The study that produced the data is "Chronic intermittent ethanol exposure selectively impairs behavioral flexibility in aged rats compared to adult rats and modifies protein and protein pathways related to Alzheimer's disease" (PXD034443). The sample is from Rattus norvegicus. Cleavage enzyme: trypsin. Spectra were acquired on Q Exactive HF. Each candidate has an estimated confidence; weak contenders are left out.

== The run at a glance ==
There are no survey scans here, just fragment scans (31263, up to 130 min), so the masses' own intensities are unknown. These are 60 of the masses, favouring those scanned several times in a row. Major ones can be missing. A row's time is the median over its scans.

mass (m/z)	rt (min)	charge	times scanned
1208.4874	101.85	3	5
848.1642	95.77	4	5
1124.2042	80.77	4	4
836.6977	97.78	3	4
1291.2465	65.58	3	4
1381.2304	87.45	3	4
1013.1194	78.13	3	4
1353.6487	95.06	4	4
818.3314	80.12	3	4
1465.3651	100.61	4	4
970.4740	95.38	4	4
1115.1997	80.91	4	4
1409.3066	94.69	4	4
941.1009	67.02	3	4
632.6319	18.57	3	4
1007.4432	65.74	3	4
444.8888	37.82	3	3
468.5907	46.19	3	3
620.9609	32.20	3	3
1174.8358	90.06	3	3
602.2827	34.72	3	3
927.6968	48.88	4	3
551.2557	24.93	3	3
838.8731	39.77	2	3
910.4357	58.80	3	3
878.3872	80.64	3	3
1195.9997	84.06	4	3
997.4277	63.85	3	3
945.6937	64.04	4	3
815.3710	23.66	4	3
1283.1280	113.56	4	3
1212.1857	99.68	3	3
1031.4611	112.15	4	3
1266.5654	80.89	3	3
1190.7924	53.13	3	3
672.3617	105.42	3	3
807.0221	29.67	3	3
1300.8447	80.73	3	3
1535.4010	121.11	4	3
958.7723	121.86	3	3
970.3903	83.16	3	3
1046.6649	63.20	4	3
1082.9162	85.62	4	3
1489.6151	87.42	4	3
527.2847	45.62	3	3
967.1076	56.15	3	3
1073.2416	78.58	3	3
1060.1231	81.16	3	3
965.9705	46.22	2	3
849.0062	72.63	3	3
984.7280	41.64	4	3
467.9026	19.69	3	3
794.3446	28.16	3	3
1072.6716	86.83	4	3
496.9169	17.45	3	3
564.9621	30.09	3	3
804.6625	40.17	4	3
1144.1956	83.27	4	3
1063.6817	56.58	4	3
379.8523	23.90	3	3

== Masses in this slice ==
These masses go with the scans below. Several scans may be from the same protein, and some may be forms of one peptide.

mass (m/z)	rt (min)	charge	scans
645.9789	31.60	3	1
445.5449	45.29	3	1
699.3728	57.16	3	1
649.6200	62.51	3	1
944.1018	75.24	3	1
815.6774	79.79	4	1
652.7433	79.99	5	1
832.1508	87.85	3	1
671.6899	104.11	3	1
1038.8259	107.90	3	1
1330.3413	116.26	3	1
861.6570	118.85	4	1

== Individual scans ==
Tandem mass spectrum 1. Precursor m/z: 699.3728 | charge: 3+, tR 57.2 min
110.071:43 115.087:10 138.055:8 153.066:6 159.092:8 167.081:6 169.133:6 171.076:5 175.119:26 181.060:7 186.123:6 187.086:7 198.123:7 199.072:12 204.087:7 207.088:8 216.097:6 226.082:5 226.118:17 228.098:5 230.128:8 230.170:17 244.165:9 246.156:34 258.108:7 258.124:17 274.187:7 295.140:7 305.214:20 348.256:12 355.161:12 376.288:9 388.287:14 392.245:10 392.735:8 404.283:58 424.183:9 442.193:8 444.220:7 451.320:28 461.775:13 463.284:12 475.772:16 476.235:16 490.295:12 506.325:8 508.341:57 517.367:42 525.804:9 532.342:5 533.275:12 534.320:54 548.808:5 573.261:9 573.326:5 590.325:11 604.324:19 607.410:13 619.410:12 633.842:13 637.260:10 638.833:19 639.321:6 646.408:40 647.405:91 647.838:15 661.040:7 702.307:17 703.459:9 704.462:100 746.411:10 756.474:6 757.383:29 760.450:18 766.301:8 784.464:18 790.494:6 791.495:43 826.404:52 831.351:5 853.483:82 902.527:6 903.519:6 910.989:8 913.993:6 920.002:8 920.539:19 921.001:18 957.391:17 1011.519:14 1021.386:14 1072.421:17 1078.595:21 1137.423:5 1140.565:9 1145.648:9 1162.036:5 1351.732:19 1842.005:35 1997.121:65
Matches: {"[TMTpro]-SAALHS[Phospho]PQESPVGK[TMTpro]": "confident, 99%"}
From: Reticulon-4 (Rtn4, Q9JK11)
Matched peaks: 451.320 = y(1); 508.341 = y(2); 607.410 = y(3); 704.462 = y(4); 791.495 = y(5); 920.539 = y(6); 1145.648 = y(8); 573.326 = y(8)++; 392.245 = b(1); 463.284 = b(2); 534.320 = b(3); 647.405 = b(4); 784.464 = b(5); 392.735 = b(5)++; 476.235 = b(6)++; 902.527 = y(6)-H2O; 903.519 = y(6)-NH3; 1351.732 = y(10)-H3PO4; 853.483 = b(6)-H3PO4; 475.772 = b(7)-H3PO4++; 1078.595 = b(8)-H3PO4; 604.324 = b(9)-H3PO4++; 647.838 = b(10)-H3PO4++; 506.325 = a(3); 619.410 = a(4); 756.474 = a(5); 198.123 = int(PQ-CO); 226.118 = int(PQ); 258.108 = int(QE); 355.161 = int(PQE); 442.193 = int(PQES); 110.071 = Imm-H; 305.214 = intact tag

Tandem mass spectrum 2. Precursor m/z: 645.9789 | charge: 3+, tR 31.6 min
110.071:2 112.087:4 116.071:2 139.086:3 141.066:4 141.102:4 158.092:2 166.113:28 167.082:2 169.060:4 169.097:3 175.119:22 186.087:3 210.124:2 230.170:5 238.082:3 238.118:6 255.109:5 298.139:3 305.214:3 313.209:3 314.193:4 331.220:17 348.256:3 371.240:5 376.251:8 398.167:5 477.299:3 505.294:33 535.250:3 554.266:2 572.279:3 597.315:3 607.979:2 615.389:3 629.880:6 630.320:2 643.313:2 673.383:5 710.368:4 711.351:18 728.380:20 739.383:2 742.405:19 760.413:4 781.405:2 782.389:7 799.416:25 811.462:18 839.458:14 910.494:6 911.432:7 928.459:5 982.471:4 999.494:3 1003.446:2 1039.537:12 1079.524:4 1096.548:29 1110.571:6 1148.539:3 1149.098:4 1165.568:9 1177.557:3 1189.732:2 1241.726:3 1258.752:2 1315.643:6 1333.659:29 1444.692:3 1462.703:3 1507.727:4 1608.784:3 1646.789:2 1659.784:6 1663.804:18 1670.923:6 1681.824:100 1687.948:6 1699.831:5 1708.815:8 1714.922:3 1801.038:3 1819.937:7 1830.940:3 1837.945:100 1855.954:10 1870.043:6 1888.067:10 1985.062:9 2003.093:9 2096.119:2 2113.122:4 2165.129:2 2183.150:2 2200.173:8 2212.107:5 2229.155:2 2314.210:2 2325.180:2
Matches: {"[TMTpro]-AEPAS[Phospho]PAEAPQGDRR": "confident, 99%"}
From: Myb-binding protein 1A (Mybbp1a, O35821)
Matched peaks: 175.119 = y(1); 331.220 = y(2); 166.113 = y(2)++; 728.380 = y(6); 799.416 = y(7); 928.459 = y(8); 999.494 = y(9); 1096.548 = y(10); 376.251 = b(1); 505.294 = b(2); 673.383 = b(4); 158.092 = y(1)-NH3; 313.209 = y(2)-H2O; 314.193 = y(2)-NH3; 710.368 = y(6)-H2O; 711.351 = y(6)-NH3; 781.405 = y(7)-H2O; 782.389 = y(7)-NH3; 911.432 = y(8)-NH3; 982.471 = y(9)-NH3; 1079.524 = y(10)-NH3; 1165.568 = y(11)-H3PO4; 1333.659 = y(13)-H3PO4; 1462.703 = y(14)-H3PO4; 742.405 = b(5)-H3PO4; 839.458 = b(6)-H3PO4; 910.494 = b(7)-H3PO4; 1039.537 = b(8)-H3PO4; 1110.571 = b(9)-H3PO4; 1507.727 = b(13)-H3PO4; 348.256 = a(1); 477.299 = a(2); 141.102 = int(PA-CO); 169.097 = int(PA); 186.087 = int(QG); 298.139 = int(EPA); 398.167 = int(PQGD); 554.266 = int(PQGDR); 112.087 = Imm-R-NH3; 305.214 = intact tag

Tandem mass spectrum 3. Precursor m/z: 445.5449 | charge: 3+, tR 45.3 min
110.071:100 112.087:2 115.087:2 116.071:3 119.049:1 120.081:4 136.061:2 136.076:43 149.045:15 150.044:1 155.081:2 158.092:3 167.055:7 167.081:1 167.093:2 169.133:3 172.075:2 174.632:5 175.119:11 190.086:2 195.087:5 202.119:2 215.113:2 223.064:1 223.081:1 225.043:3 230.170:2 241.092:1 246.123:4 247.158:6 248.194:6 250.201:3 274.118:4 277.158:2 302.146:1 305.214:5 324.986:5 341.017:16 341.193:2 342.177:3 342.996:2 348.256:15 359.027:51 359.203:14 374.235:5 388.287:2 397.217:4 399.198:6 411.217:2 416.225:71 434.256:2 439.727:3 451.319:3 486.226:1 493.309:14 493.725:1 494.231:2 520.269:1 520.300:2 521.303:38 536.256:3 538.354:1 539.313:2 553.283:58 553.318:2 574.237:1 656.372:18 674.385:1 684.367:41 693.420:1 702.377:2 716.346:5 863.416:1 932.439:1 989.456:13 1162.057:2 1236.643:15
Matches: {"[TMTpro]-S[Phospho]FYHGPSR": "confident, 99%"}
From: Potassium channel subfamily T member 2 (Kcnt2, Q6UVM4)
Matched peaks: 175.119 = y(1); 359.203 = y(3); 416.225 = y(4); 553.283 = y(5); 716.346 = y(6); 863.416 = y(7); 158.092 = y(1)-NH3; 341.193 = y(3)-H2O; 342.177 = y(3)-NH3; 399.198 = y(4)-NH3; 536.256 = y(5)-NH3; 521.303 = b(2)-H3PO4; 684.367 = b(3)-H3PO4; 411.217 = b(4)-H3PO4++; 439.727 = b(5)-H3PO4++; 155.081 = int(GP); 167.093 = int(HG-CO); 195.087 = int(HG); 110.071 = Imm-H; 112.087 = Imm-R-NH3; 120.081 = Imm-F; 136.076 = Imm-Y; 305.214 = intact tag

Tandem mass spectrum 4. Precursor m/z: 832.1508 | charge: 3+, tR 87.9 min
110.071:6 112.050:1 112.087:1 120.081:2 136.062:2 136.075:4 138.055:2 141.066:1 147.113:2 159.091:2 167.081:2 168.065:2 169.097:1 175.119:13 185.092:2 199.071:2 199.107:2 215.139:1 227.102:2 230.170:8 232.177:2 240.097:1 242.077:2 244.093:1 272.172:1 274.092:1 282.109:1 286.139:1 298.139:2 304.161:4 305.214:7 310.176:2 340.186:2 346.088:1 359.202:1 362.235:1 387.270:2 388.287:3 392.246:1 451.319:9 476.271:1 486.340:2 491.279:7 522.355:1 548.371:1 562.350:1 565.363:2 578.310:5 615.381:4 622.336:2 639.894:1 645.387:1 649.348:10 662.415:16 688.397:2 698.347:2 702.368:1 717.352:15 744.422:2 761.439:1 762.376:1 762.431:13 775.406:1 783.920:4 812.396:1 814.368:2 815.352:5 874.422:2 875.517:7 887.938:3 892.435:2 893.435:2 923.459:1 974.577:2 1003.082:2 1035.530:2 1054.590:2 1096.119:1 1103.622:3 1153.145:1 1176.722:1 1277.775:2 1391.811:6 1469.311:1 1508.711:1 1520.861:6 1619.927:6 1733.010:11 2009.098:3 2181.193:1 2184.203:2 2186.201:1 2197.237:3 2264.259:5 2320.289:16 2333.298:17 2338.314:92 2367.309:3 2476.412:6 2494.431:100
Matches: {"[TMTpro]-GESAILVENTK[TMTpro]EEVIVR": "confident, 99%"}
From: Reticulon-4 (Rtn4, Q9JK11)
Matched peaks: 175.119 = y(1); 387.270 = y(3); 486.340 = y(4); 615.381 = y(5); 744.422 = y(6); 1176.722 = y(7); 1277.775 = y(8); 1391.811 = y(9); 1520.861 = y(10); 1619.927 = y(11); 1733.010 = y(12); 362.235 = b(1); 491.279 = b(2); 578.310 = b(3); 649.348 = b(4); 762.431 = b(5); 875.517 = b(6); 974.577 = b(7); 1103.622 = b(8); 2009.098 = b(13); 1054.590 = b(14)++; 2494.431 = precursor; 112.087 = Imm-R-NH3; 305.214 = intact tag

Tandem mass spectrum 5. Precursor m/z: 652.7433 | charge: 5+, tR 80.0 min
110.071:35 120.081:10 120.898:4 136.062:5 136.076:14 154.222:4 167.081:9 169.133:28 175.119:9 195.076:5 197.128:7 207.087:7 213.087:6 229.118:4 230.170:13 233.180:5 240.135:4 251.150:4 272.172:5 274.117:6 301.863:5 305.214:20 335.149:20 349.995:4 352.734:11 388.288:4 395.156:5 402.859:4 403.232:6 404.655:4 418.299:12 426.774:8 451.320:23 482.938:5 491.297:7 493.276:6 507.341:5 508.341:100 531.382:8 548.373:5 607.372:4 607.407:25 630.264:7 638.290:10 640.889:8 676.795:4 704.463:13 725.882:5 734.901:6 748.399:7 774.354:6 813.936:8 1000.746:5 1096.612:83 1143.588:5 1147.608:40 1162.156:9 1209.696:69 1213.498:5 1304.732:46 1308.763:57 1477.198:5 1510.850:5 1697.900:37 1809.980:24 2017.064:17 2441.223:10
Compared with scan 1, the neutral mass is about 1163.58 Da heavier. Recurring here: scan 1's y(1), y(2), y(3) and y(4). Moved by the same mass: scan 1's b(3) to 1697.900 (b(10) here).
Matches: {"[TMTpro]-DK[TMTpro]EDLVC[Carbamidomethyl]SAALHS[Phospho]PQESPVGK[TMTpro]": "tentative, 50%", "[TMTpro]-DK[TMTpro]EDLVC[Carbamidomethyl]SAALHSPQES[Phospho]PVGK[TMTpro]": "tentative, 45%"}
Localization is not certain.
From: Reticulon-4 (Rtn4, Q9JK11)
Matched peaks (best match): 451.320 = y(1); 508.341 = y(2); 607.407 = y(3); 704.463 = y(4); 352.734 = y(4)++; 426.774 = b(2)++; 491.297 = b(3)++; 1096.612 = b(4); 1209.696 = b(5); 1308.763 = b(6); 734.901 = b(7)++; 813.936 = b(9)++; 1697.900 = b(10); 2017.064 = b(13)-H3PO4; 169.133 = int(PV-CO); 197.128 = int(PV); 229.118 = int(DL); 251.150 = int(LH); 110.071 = Imm-H; 305.214 = intact tag

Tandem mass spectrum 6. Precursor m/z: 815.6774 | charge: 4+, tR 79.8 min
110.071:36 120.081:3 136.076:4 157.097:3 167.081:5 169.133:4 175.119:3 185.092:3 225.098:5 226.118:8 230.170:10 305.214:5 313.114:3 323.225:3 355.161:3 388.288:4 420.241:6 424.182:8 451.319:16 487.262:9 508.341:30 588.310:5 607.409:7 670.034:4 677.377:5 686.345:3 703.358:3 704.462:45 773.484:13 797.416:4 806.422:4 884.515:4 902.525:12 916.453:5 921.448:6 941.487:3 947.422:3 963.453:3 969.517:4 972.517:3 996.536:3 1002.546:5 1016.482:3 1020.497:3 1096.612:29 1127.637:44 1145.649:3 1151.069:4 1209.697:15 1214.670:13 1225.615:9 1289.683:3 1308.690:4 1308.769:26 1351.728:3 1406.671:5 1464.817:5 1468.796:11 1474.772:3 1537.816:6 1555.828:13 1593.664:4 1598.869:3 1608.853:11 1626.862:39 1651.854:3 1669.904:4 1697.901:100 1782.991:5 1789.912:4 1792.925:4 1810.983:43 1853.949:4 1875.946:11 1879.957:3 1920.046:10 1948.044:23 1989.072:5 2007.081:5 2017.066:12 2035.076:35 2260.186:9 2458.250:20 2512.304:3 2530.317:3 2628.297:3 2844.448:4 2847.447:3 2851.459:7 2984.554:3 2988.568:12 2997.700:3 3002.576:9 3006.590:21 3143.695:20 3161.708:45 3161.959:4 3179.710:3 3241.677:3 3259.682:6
Relative to scan 1, the neutral mass is about 1163.58 Da heavier. The peaks in common include that scan's y(1), y(2), y(3) and y(4). Moved by the same mass: scan 1's b(1) to 1555.828 (b(8) here), b(2) to 1626.862 (b(9) here), b(3) to 1697.901 (b(10) here), b(4) to 1810.983 (b(11) here), b(5) to 1948.044 (b(12) here).
Matches: {"[TMTpro]-DK[TMTpro]EDLVC[Carbamidomethyl]SAALHSPQES[Phospho]PVGK[TMTpro]": "confident, 99%"}
From: Reticulon-4 (Rtn4, Q9JK11)
Matched peaks: 451.319 = y(1); 508.341 = y(2); 607.409 = y(3); 704.462 = y(4); 1225.615 = y(8); 420.241 = b(1); 1096.612 = b(4); 1209.697 = b(5); 1308.769 = b(6); 1468.796 = b(7); 1555.828 = b(8); 1626.862 = b(9); 1697.901 = b(10); 1810.983 = b(11); 1948.044 = b(12); 2035.076 = b(13); 2260.186 = b(15); 773.484 = y(5)-H3PO4; 902.525 = y(6)-H3PO4; 1127.637 = y(8)-H3PO4; 1214.670 = y(9)-H3PO4; 1351.728 = y(10)-H3PO4; 1464.817 = y(11)-H3PO4; 1853.949 = y(15)-H3PO4; 1537.816 = b(8)-H2O; 1608.853 = b(9)-H2O; 2017.066 = b(13)-H2O; 2458.250 = b(17)-H3PO4; 1598.869 = a(9); 1669.904 = a(10); 1782.991 = a(11); 1920.046 = a(12); 2007.081 = a(13); 3259.682 = precursor; 157.097 = int(VG); 167.081 = int(SP-H2O); 185.092 = int(SP); 225.098 = int(HS); 226.118 = int(PQ); 355.161 = int(PQE); 677.377 = int(K[TMTpro]ED); 110.071 = Imm-H; 305.214 = intact tag

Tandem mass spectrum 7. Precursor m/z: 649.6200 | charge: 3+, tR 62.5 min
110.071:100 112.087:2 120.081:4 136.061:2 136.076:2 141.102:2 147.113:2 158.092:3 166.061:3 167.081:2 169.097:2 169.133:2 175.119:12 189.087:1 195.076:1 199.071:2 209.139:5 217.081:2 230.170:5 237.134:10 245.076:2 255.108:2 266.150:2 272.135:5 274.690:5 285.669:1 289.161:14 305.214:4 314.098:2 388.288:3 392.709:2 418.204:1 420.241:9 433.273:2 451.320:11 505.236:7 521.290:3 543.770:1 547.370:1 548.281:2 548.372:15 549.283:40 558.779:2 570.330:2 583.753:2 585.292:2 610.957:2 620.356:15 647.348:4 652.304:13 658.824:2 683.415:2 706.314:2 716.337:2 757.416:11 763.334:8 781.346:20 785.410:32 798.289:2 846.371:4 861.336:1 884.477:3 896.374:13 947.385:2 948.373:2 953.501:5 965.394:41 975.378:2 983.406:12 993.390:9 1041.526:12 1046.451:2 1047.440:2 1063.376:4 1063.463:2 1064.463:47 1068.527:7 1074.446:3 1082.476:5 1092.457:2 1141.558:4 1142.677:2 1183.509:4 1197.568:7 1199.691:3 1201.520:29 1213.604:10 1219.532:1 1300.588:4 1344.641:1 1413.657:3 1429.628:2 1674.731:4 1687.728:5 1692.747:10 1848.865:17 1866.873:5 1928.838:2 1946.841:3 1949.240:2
Matches: {"[TMTpro]-DEVHVS[Phospho]DEFSENR": "confident, 99%"}
From: Reticulon-4 (Rtn4, Q9JK11)
Matched peaks: 175.119 = y(1); 289.161 = y(2); 418.204 = y(3); 505.236 = y(4); 652.304 = y(5); 781.346 = y(6); 896.374 = y(7); 1063.376 = y(8); 420.241 = b(1); 549.283 = b(2); 785.410 = b(4); 884.477 = b(5); 583.753 = b(7)++; 158.092 = y(1)-NH3; 272.135 = y(2)-NH3; 763.334 = y(6)-H2O; 965.394 = y(8)-H3PO4; 1064.463 = y(9)-H3PO4; 1201.520 = y(10)-H3PO4; 1300.588 = y(11)-H3PO4; 1429.628 = y(12)-H3PO4; 953.501 = b(6)-H3PO4; 1068.527 = b(7)-H3PO4; 1197.568 = b(8)-H3PO4; 1344.641 = b(9)-H3PO4; 716.337 = b(10)-H3PO4++; 521.290 = a(2); 620.356 = a(3); 757.416 = a(4); 1946.841 = precursor; 189.087 = int(SE-CO); 199.071 = int(SE-H2O); 209.139 = int(VH-CO); 217.081 = int(SE); 237.134 = int(VH); 245.076 = int(DE); 110.071 = Imm-H; 112.087 = Imm-R-NH3; 120.081 = Imm-F; 305.214 = intact tag

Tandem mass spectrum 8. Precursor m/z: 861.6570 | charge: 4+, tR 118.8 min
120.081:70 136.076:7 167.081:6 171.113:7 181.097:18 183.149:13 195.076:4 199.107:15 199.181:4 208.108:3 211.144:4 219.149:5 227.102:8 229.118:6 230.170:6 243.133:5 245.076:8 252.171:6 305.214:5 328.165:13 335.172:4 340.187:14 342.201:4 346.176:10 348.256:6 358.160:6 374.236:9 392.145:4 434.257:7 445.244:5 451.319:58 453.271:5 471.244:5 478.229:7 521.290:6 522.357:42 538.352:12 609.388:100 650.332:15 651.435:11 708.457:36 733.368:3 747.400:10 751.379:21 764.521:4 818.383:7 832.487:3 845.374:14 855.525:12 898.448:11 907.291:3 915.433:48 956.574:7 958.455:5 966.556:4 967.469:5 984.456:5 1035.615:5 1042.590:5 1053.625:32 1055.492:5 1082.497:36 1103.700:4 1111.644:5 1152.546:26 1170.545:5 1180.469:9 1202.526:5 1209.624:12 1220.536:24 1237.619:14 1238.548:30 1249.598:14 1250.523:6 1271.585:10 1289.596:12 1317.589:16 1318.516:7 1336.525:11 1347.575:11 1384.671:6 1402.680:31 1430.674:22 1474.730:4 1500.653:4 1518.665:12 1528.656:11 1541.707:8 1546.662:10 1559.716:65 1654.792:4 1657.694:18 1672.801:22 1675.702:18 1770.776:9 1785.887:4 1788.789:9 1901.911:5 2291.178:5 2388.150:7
Matches: {"[TMTpro]-ESETFS[Phospho]DSS[Phospho]PIEIIDEFPTFVSAK[TMTpro]": "leaning, 80%", "[TMTpro]-ESETFS[Phospho]DS[Phospho]SPIEIIDEFPTFVSAK[TMTpro]": "doubtful, 15%"}
Localization is not certain.
From: Reticulon-4 (Rtn4, Q9JK11)
Matched peaks (best match): 451.319 = y(1); 522.357 = y(2); 609.388 = y(3); 708.457 = y(4); 855.525 = y(5); 956.574 = y(6); 1053.625 = y(7); 434.257 = b(1); 521.290 = b(2); 650.332 = b(3); 751.379 = b(4); 898.448 = b(5); 1180.469 = b(7); 1035.615 = y(7)-H2O; 733.368 = b(4)-H2O; 967.469 = b(6)-H3PO4; 1082.497 = b(7)-H3PO4; 1336.525 = b(9)-H3PO4; 1546.662 = b(11)-H3PO4; 1675.702 = b(12)-H3PO4; 1788.789 = b(13)-H3PO4; 171.113 = int(PT-CO); 181.097 = int(PT-H2O); 183.149 = int(PI-CO); 199.107 = int(PT); 211.144 = int(PI); 229.118 = int(ID); 243.133 = int(IE); 245.076 = int(DE); 328.165 = int(FPT-H2O); 340.187 = int(PIE); 342.201 = int(IID); 346.176 = int(FPT); 358.160 = int(IDE); 392.145 = int(DEF); 445.244 = int(PTFV); 453.271 = int(PIEI); 471.244 = int(EIID); 120.081 = Imm-F; 305.214 = intact tag

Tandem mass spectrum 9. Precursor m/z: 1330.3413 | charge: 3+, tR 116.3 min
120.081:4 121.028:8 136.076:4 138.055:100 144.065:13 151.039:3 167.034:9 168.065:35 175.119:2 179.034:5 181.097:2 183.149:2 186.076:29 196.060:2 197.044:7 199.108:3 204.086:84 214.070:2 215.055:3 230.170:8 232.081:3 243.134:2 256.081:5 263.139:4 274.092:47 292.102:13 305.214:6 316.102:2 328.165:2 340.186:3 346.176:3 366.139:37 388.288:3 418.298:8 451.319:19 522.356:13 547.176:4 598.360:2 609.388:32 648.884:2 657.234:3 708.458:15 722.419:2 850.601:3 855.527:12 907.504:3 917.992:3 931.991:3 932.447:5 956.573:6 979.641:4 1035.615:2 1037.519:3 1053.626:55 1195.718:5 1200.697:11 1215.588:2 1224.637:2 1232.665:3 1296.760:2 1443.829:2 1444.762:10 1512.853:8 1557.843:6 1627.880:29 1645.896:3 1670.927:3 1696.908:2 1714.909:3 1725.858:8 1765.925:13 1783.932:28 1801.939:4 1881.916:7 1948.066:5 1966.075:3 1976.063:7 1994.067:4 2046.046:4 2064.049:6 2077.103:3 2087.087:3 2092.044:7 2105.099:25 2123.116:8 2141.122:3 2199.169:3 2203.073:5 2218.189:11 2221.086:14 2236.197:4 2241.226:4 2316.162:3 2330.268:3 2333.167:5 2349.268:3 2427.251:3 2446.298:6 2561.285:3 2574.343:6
Matches: {"[TMTpro]-IK[TMTpro]ESETFS[Phospho]DSS[Phospho]PIEIIDEFPTFVSAK[TMTpro]": "leaning, 75%", "[TMTpro]-IK[TMTpro]ESETFSDS[Phospho]S[Phospho]PIEIIDEFPTFVSAK[TMTpro]": "doubtful, 20%"}
Localization is not certain.
From: Reticulon-4 (Rtn4, Q9JK11)
Matched peaks (best match): 451.319 = y(1); 522.356 = y(2); 609.388 = y(3); 708.458 = y(4); 855.527 = y(5); 956.573 = y(6); 1053.626 = y(7); 1200.697 = y(8); 1444.762 = y(10); 1557.843 = y(11); 1670.927 = y(12); 418.298 = b(1); 850.601 = b(2); 979.641 = b(3); 1195.718 = b(5); 598.360 = b(5)++; 1296.760 = b(6); 648.884 = b(6)++; 1443.829 = b(7); 722.419 = b(7)++; 1725.858 = b(9); 1035.615 = y(7)-H2O; 1512.853 = b(8)-H3PO4; 1627.880 = b(9)-H3PO4; 1714.909 = b(10)-H3PO4; 1881.916 = b(11)-H3PO4; 2092.044 = b(13)-H3PO4; 2221.086 = b(14)-H3PO4; 328.165 = int(FPT-H2O); 340.186 = int(PIE); 346.176 = int(FPT); 120.081 = Imm-F; 305.214 = intact tag

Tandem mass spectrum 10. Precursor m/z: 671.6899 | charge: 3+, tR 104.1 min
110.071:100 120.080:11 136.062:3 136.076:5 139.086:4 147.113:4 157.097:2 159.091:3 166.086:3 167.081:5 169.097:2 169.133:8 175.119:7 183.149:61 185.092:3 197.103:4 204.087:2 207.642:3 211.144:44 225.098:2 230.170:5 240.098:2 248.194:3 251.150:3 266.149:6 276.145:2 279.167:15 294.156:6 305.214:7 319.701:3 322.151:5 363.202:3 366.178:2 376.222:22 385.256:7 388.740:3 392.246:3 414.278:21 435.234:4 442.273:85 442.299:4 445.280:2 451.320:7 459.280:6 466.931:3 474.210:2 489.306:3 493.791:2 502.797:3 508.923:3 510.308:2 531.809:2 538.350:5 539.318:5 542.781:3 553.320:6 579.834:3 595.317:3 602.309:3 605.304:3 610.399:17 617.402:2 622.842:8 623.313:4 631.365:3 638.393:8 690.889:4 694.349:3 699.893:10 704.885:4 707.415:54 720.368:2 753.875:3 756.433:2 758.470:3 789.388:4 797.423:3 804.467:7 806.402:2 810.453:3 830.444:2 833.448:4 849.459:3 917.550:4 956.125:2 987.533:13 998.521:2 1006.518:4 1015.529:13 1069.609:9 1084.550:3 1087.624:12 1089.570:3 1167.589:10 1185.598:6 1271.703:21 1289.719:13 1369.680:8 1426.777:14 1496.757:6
Matches: {"[TMTpro]-HPVS[Phospho]PLSTPSHLPLF": "confident, 99%"}
From: Isoform 3 of Glutamate receptor-interacting protein 2 (Grip2, Q9WTW1-3)
Matched peaks: 166.086 = y(1); 279.167 = y(2); 376.222 = y(3); 489.306 = y(4); 810.453 = y(7); 998.521 = y(9); 442.273 = b(1); 638.393 = b(3); 319.701 = b(3)++; 1015.529 = b(6); 602.309 = b(8)++; 694.349 = b(10)++; 707.415 = b(4)-H3PO4; 804.467 = b(5)-H3PO4; 917.550 = b(6)-H3PO4; 459.280 = b(6)-H3PO4++; 1084.550 = b(7)-H2O; 502.797 = b(7)-H3PO4++; 542.781 = b(7)-H2O++; 1185.598 = b(8)-H2O; 553.320 = b(8)-H3PO4++; 1289.719 = b(10)-H3PO4; 1369.680 = b(10)-H2O; 1426.777 = b(11)-H3PO4; 753.875 = b(11)-H2O++; 414.278 = a(1); 610.399 = a(3); 987.533 = a(6); 157.097 = int(PS-CO); 167.081 = int(PS-H2O); 183.149 = int(PL-CO); 185.092 = int(PS); 197.103 = int(SH-CO); 211.144 = int(PL); 225.098 = int(SH); 251.150 = int(HL); 322.151 = int(PSH); 435.234 = int(PSHL); 110.071 = Imm-H; 120.080 = Imm-F; 305.214 = intact tag

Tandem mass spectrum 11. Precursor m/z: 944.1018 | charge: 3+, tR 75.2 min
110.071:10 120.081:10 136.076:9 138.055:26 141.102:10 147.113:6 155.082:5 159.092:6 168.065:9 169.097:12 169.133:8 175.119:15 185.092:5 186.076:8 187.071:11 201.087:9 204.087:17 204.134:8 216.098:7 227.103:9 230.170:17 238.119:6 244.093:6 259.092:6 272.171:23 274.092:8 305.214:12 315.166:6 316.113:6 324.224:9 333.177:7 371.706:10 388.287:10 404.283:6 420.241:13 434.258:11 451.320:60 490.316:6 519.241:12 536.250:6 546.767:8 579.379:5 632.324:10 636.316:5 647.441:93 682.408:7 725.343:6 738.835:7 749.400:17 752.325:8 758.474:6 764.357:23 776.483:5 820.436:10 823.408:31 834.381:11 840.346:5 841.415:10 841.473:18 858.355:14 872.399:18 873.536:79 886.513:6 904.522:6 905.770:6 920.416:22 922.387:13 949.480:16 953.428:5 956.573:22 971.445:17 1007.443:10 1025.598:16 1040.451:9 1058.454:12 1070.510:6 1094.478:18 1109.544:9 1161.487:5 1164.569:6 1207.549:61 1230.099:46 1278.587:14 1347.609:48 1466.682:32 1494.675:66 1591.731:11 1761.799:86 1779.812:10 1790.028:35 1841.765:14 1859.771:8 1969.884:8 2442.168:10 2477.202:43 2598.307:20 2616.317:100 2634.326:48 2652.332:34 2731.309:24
Matches: {"[TMTpro]-DSEGRNEDAS[Phospho]FPST[Phospho]PEPVK[TMTpro]": "tentative, 60%", "[TMTpro]-DSEGRNEDASFPS[Phospho]T[Phospho]PEPVK[TMTpro]": "doubtful, 30%", "[TMTpro]-DSEGRNEDAS[Phospho]FPS[Phospho]TPEPVK[TMTpro]": "doubtful, 10%"}
Localization is not certain.
From: Reticulon-4 (Rtn4, Q9JK11)
Matched peaks (best match): 451.320 = y(1); 647.441 = y(3); 324.224 = y(3)++; 776.483 = y(4); 873.536 = y(5); 420.241 = b(1); 636.316 = b(3); 546.767 = b(7)++; 1207.549 = b(8); 1278.587 = b(9); 758.474 = y(4)-H2O; 956.573 = y(6)-H3PO4; 1347.609 = b(10)-H3PO4; 1494.675 = b(11)-H3PO4; 1591.731 = b(12)-H3PO4; 1859.771 = b(14)-H3PO4; 316.113 = int(EDA); 120.081 = Imm-F; 305.214 = intact tag

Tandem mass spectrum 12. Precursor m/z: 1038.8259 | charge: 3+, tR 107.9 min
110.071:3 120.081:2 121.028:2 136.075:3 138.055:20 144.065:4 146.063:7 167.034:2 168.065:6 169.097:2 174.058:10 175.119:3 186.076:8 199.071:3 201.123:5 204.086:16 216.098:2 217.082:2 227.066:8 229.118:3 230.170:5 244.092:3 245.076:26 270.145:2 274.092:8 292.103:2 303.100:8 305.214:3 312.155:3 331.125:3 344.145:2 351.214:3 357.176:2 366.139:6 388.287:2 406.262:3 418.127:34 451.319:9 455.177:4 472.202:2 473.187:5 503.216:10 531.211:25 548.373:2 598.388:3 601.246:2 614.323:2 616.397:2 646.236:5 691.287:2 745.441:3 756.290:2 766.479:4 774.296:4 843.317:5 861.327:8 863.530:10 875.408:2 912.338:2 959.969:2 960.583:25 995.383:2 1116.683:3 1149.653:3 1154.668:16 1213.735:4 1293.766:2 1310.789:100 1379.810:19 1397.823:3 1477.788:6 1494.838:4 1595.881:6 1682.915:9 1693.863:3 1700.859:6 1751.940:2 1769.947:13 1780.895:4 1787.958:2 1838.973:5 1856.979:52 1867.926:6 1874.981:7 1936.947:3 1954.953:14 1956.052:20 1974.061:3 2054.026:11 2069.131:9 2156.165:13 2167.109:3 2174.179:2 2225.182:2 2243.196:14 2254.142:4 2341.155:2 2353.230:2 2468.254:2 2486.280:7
Matches: {"[Acetyl]-MEDIDQSSLVSSSTDS[Phospho]PPRPPPAFK[TMTpro]": "confident, 98%"}
From: Reticulon-4 (Rtn4, Q9JK11)
Matched peaks: 451.319 = y(1); 598.388 = y(2); 766.479 = y(4); 863.530 = y(5); 960.583 = y(6); 1116.683 = y(7); 1213.735 = y(8); 1310.789 = y(9); 1477.788 = y(10); 1693.863 = y(12); 1780.895 = y(13); 1867.926 = y(14); 1954.953 = y(15); 2054.026 = y(16); 2167.109 = y(17); 2254.142 = y(18); 2341.155 = y(19); 174.058 = b(1); 303.100 = b(2); 418.127 = b(3); 531.211 = b(4); 646.236 = b(5); 774.296 = b(6); 861.327 = b(7); 1293.766 = y(9)-NH3; 1379.810 = y(10)-H3PO4; 1494.838 = y(11)-H3PO4; 1595.881 = y(12)-H3PO4; 1682.915 = y(13)-H3PO4; 1769.947 = y(14)-H3PO4; 1856.979 = y(15)-H3PO4; 1936.947 = y(15)-H2O; 1956.052 = y(16)-H3PO4; 2069.131 = y(17)-H3PO4; 2156.165 = y(18)-H3PO4; 2243.196 = y(19)-H3PO4; 2486.280 = y(21)-H3PO4; 756.290 = b(6)-H2O; 843.317 = b(7)-H2O; 146.063 = a(1); 503.216 = a(4); 169.097 = int(PA); 199.071 = int(TD-H2O); 201.123 = int(SL); 216.098 = int(QS); 217.082 = int(TD); 227.066 = int(ED-H2O); 229.118 = int(DI); 244.092 = int(DQ); 245.076 = int(ED); 331.125 = int(DQS); 344.145 = int(DID); 351.214 = int(PPR); 357.176 = int(IDQ); 472.202 = int(DIDQ); 473.187 = int(EDID); 120.081 = Imm-F; 305.214 = intact tag

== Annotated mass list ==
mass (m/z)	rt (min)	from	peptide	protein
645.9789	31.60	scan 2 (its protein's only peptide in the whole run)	[TMTpro]-AEPAS[Phospho]PAEAPQGDRR	Mybbp1a (rests on one peptide)
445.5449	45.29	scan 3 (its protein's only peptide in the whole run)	[TMTpro]-S[Phospho]FYHGPSR	Kcnt2 (rests on one peptide)
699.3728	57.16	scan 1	[TMTpro]-SAALHS[Phospho]PQESPVGK[TMTpro]	Rtn4
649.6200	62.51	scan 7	[TMTpro]-DEVHVS[Phospho]DEFSENR	Rtn4
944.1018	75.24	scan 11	[TMTpro]-DSEGRNEDAS[Phospho]FPST[Phospho]PEPVK[TMTpro] (site uncertain)	Rtn4
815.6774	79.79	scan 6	[TMTpro]-DK[TMTpro]EDLVC[Carbamidomethyl]SAALHSPQES[Phospho]PVGK[TMTpro]	Rtn4
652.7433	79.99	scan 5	[TMTpro]-DK[TMTpro]EDLVC[Carbamidomethyl]SAALHS[Phospho]PQESPVGK[TMTpro] (site uncertain)	Rtn4
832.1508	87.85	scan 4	[TMTpro]-GESAILVENTK[TMTpro]EEVIVR	Rtn4
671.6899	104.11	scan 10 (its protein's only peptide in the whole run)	[TMTpro]-HPVS[Phospho]PLSTPSHLPLF	Grip2 (rests on one peptide)
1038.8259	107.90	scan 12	[Acetyl]-MEDIDQSSLVSSSTDS[Phospho]PPRPPPAFK[TMTpro]	Rtn4
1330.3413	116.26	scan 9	[TMTpro]-IK[TMTpro]ESETFS[Phospho]DSS[Phospho]PIEIIDEFPTFVSAK[TMTpro] (site uncertain)	Rtn4
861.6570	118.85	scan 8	[TMTpro]-ESETFS[Phospho]DSS[Phospho]PIEIIDEFPTFVSAK[TMTpro] (site uncertain)	Rtn4

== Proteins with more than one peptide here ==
- Scans 1, 4, 5, 6, 7, 8, 9, 11 and 12: 8 peptides of Reticulon-4 (Rtn4, Q9JK11). These scans cover residues 1-25, 298-314, 317-337, 416-434, 827-852 and 901-913 of its 1163 residues.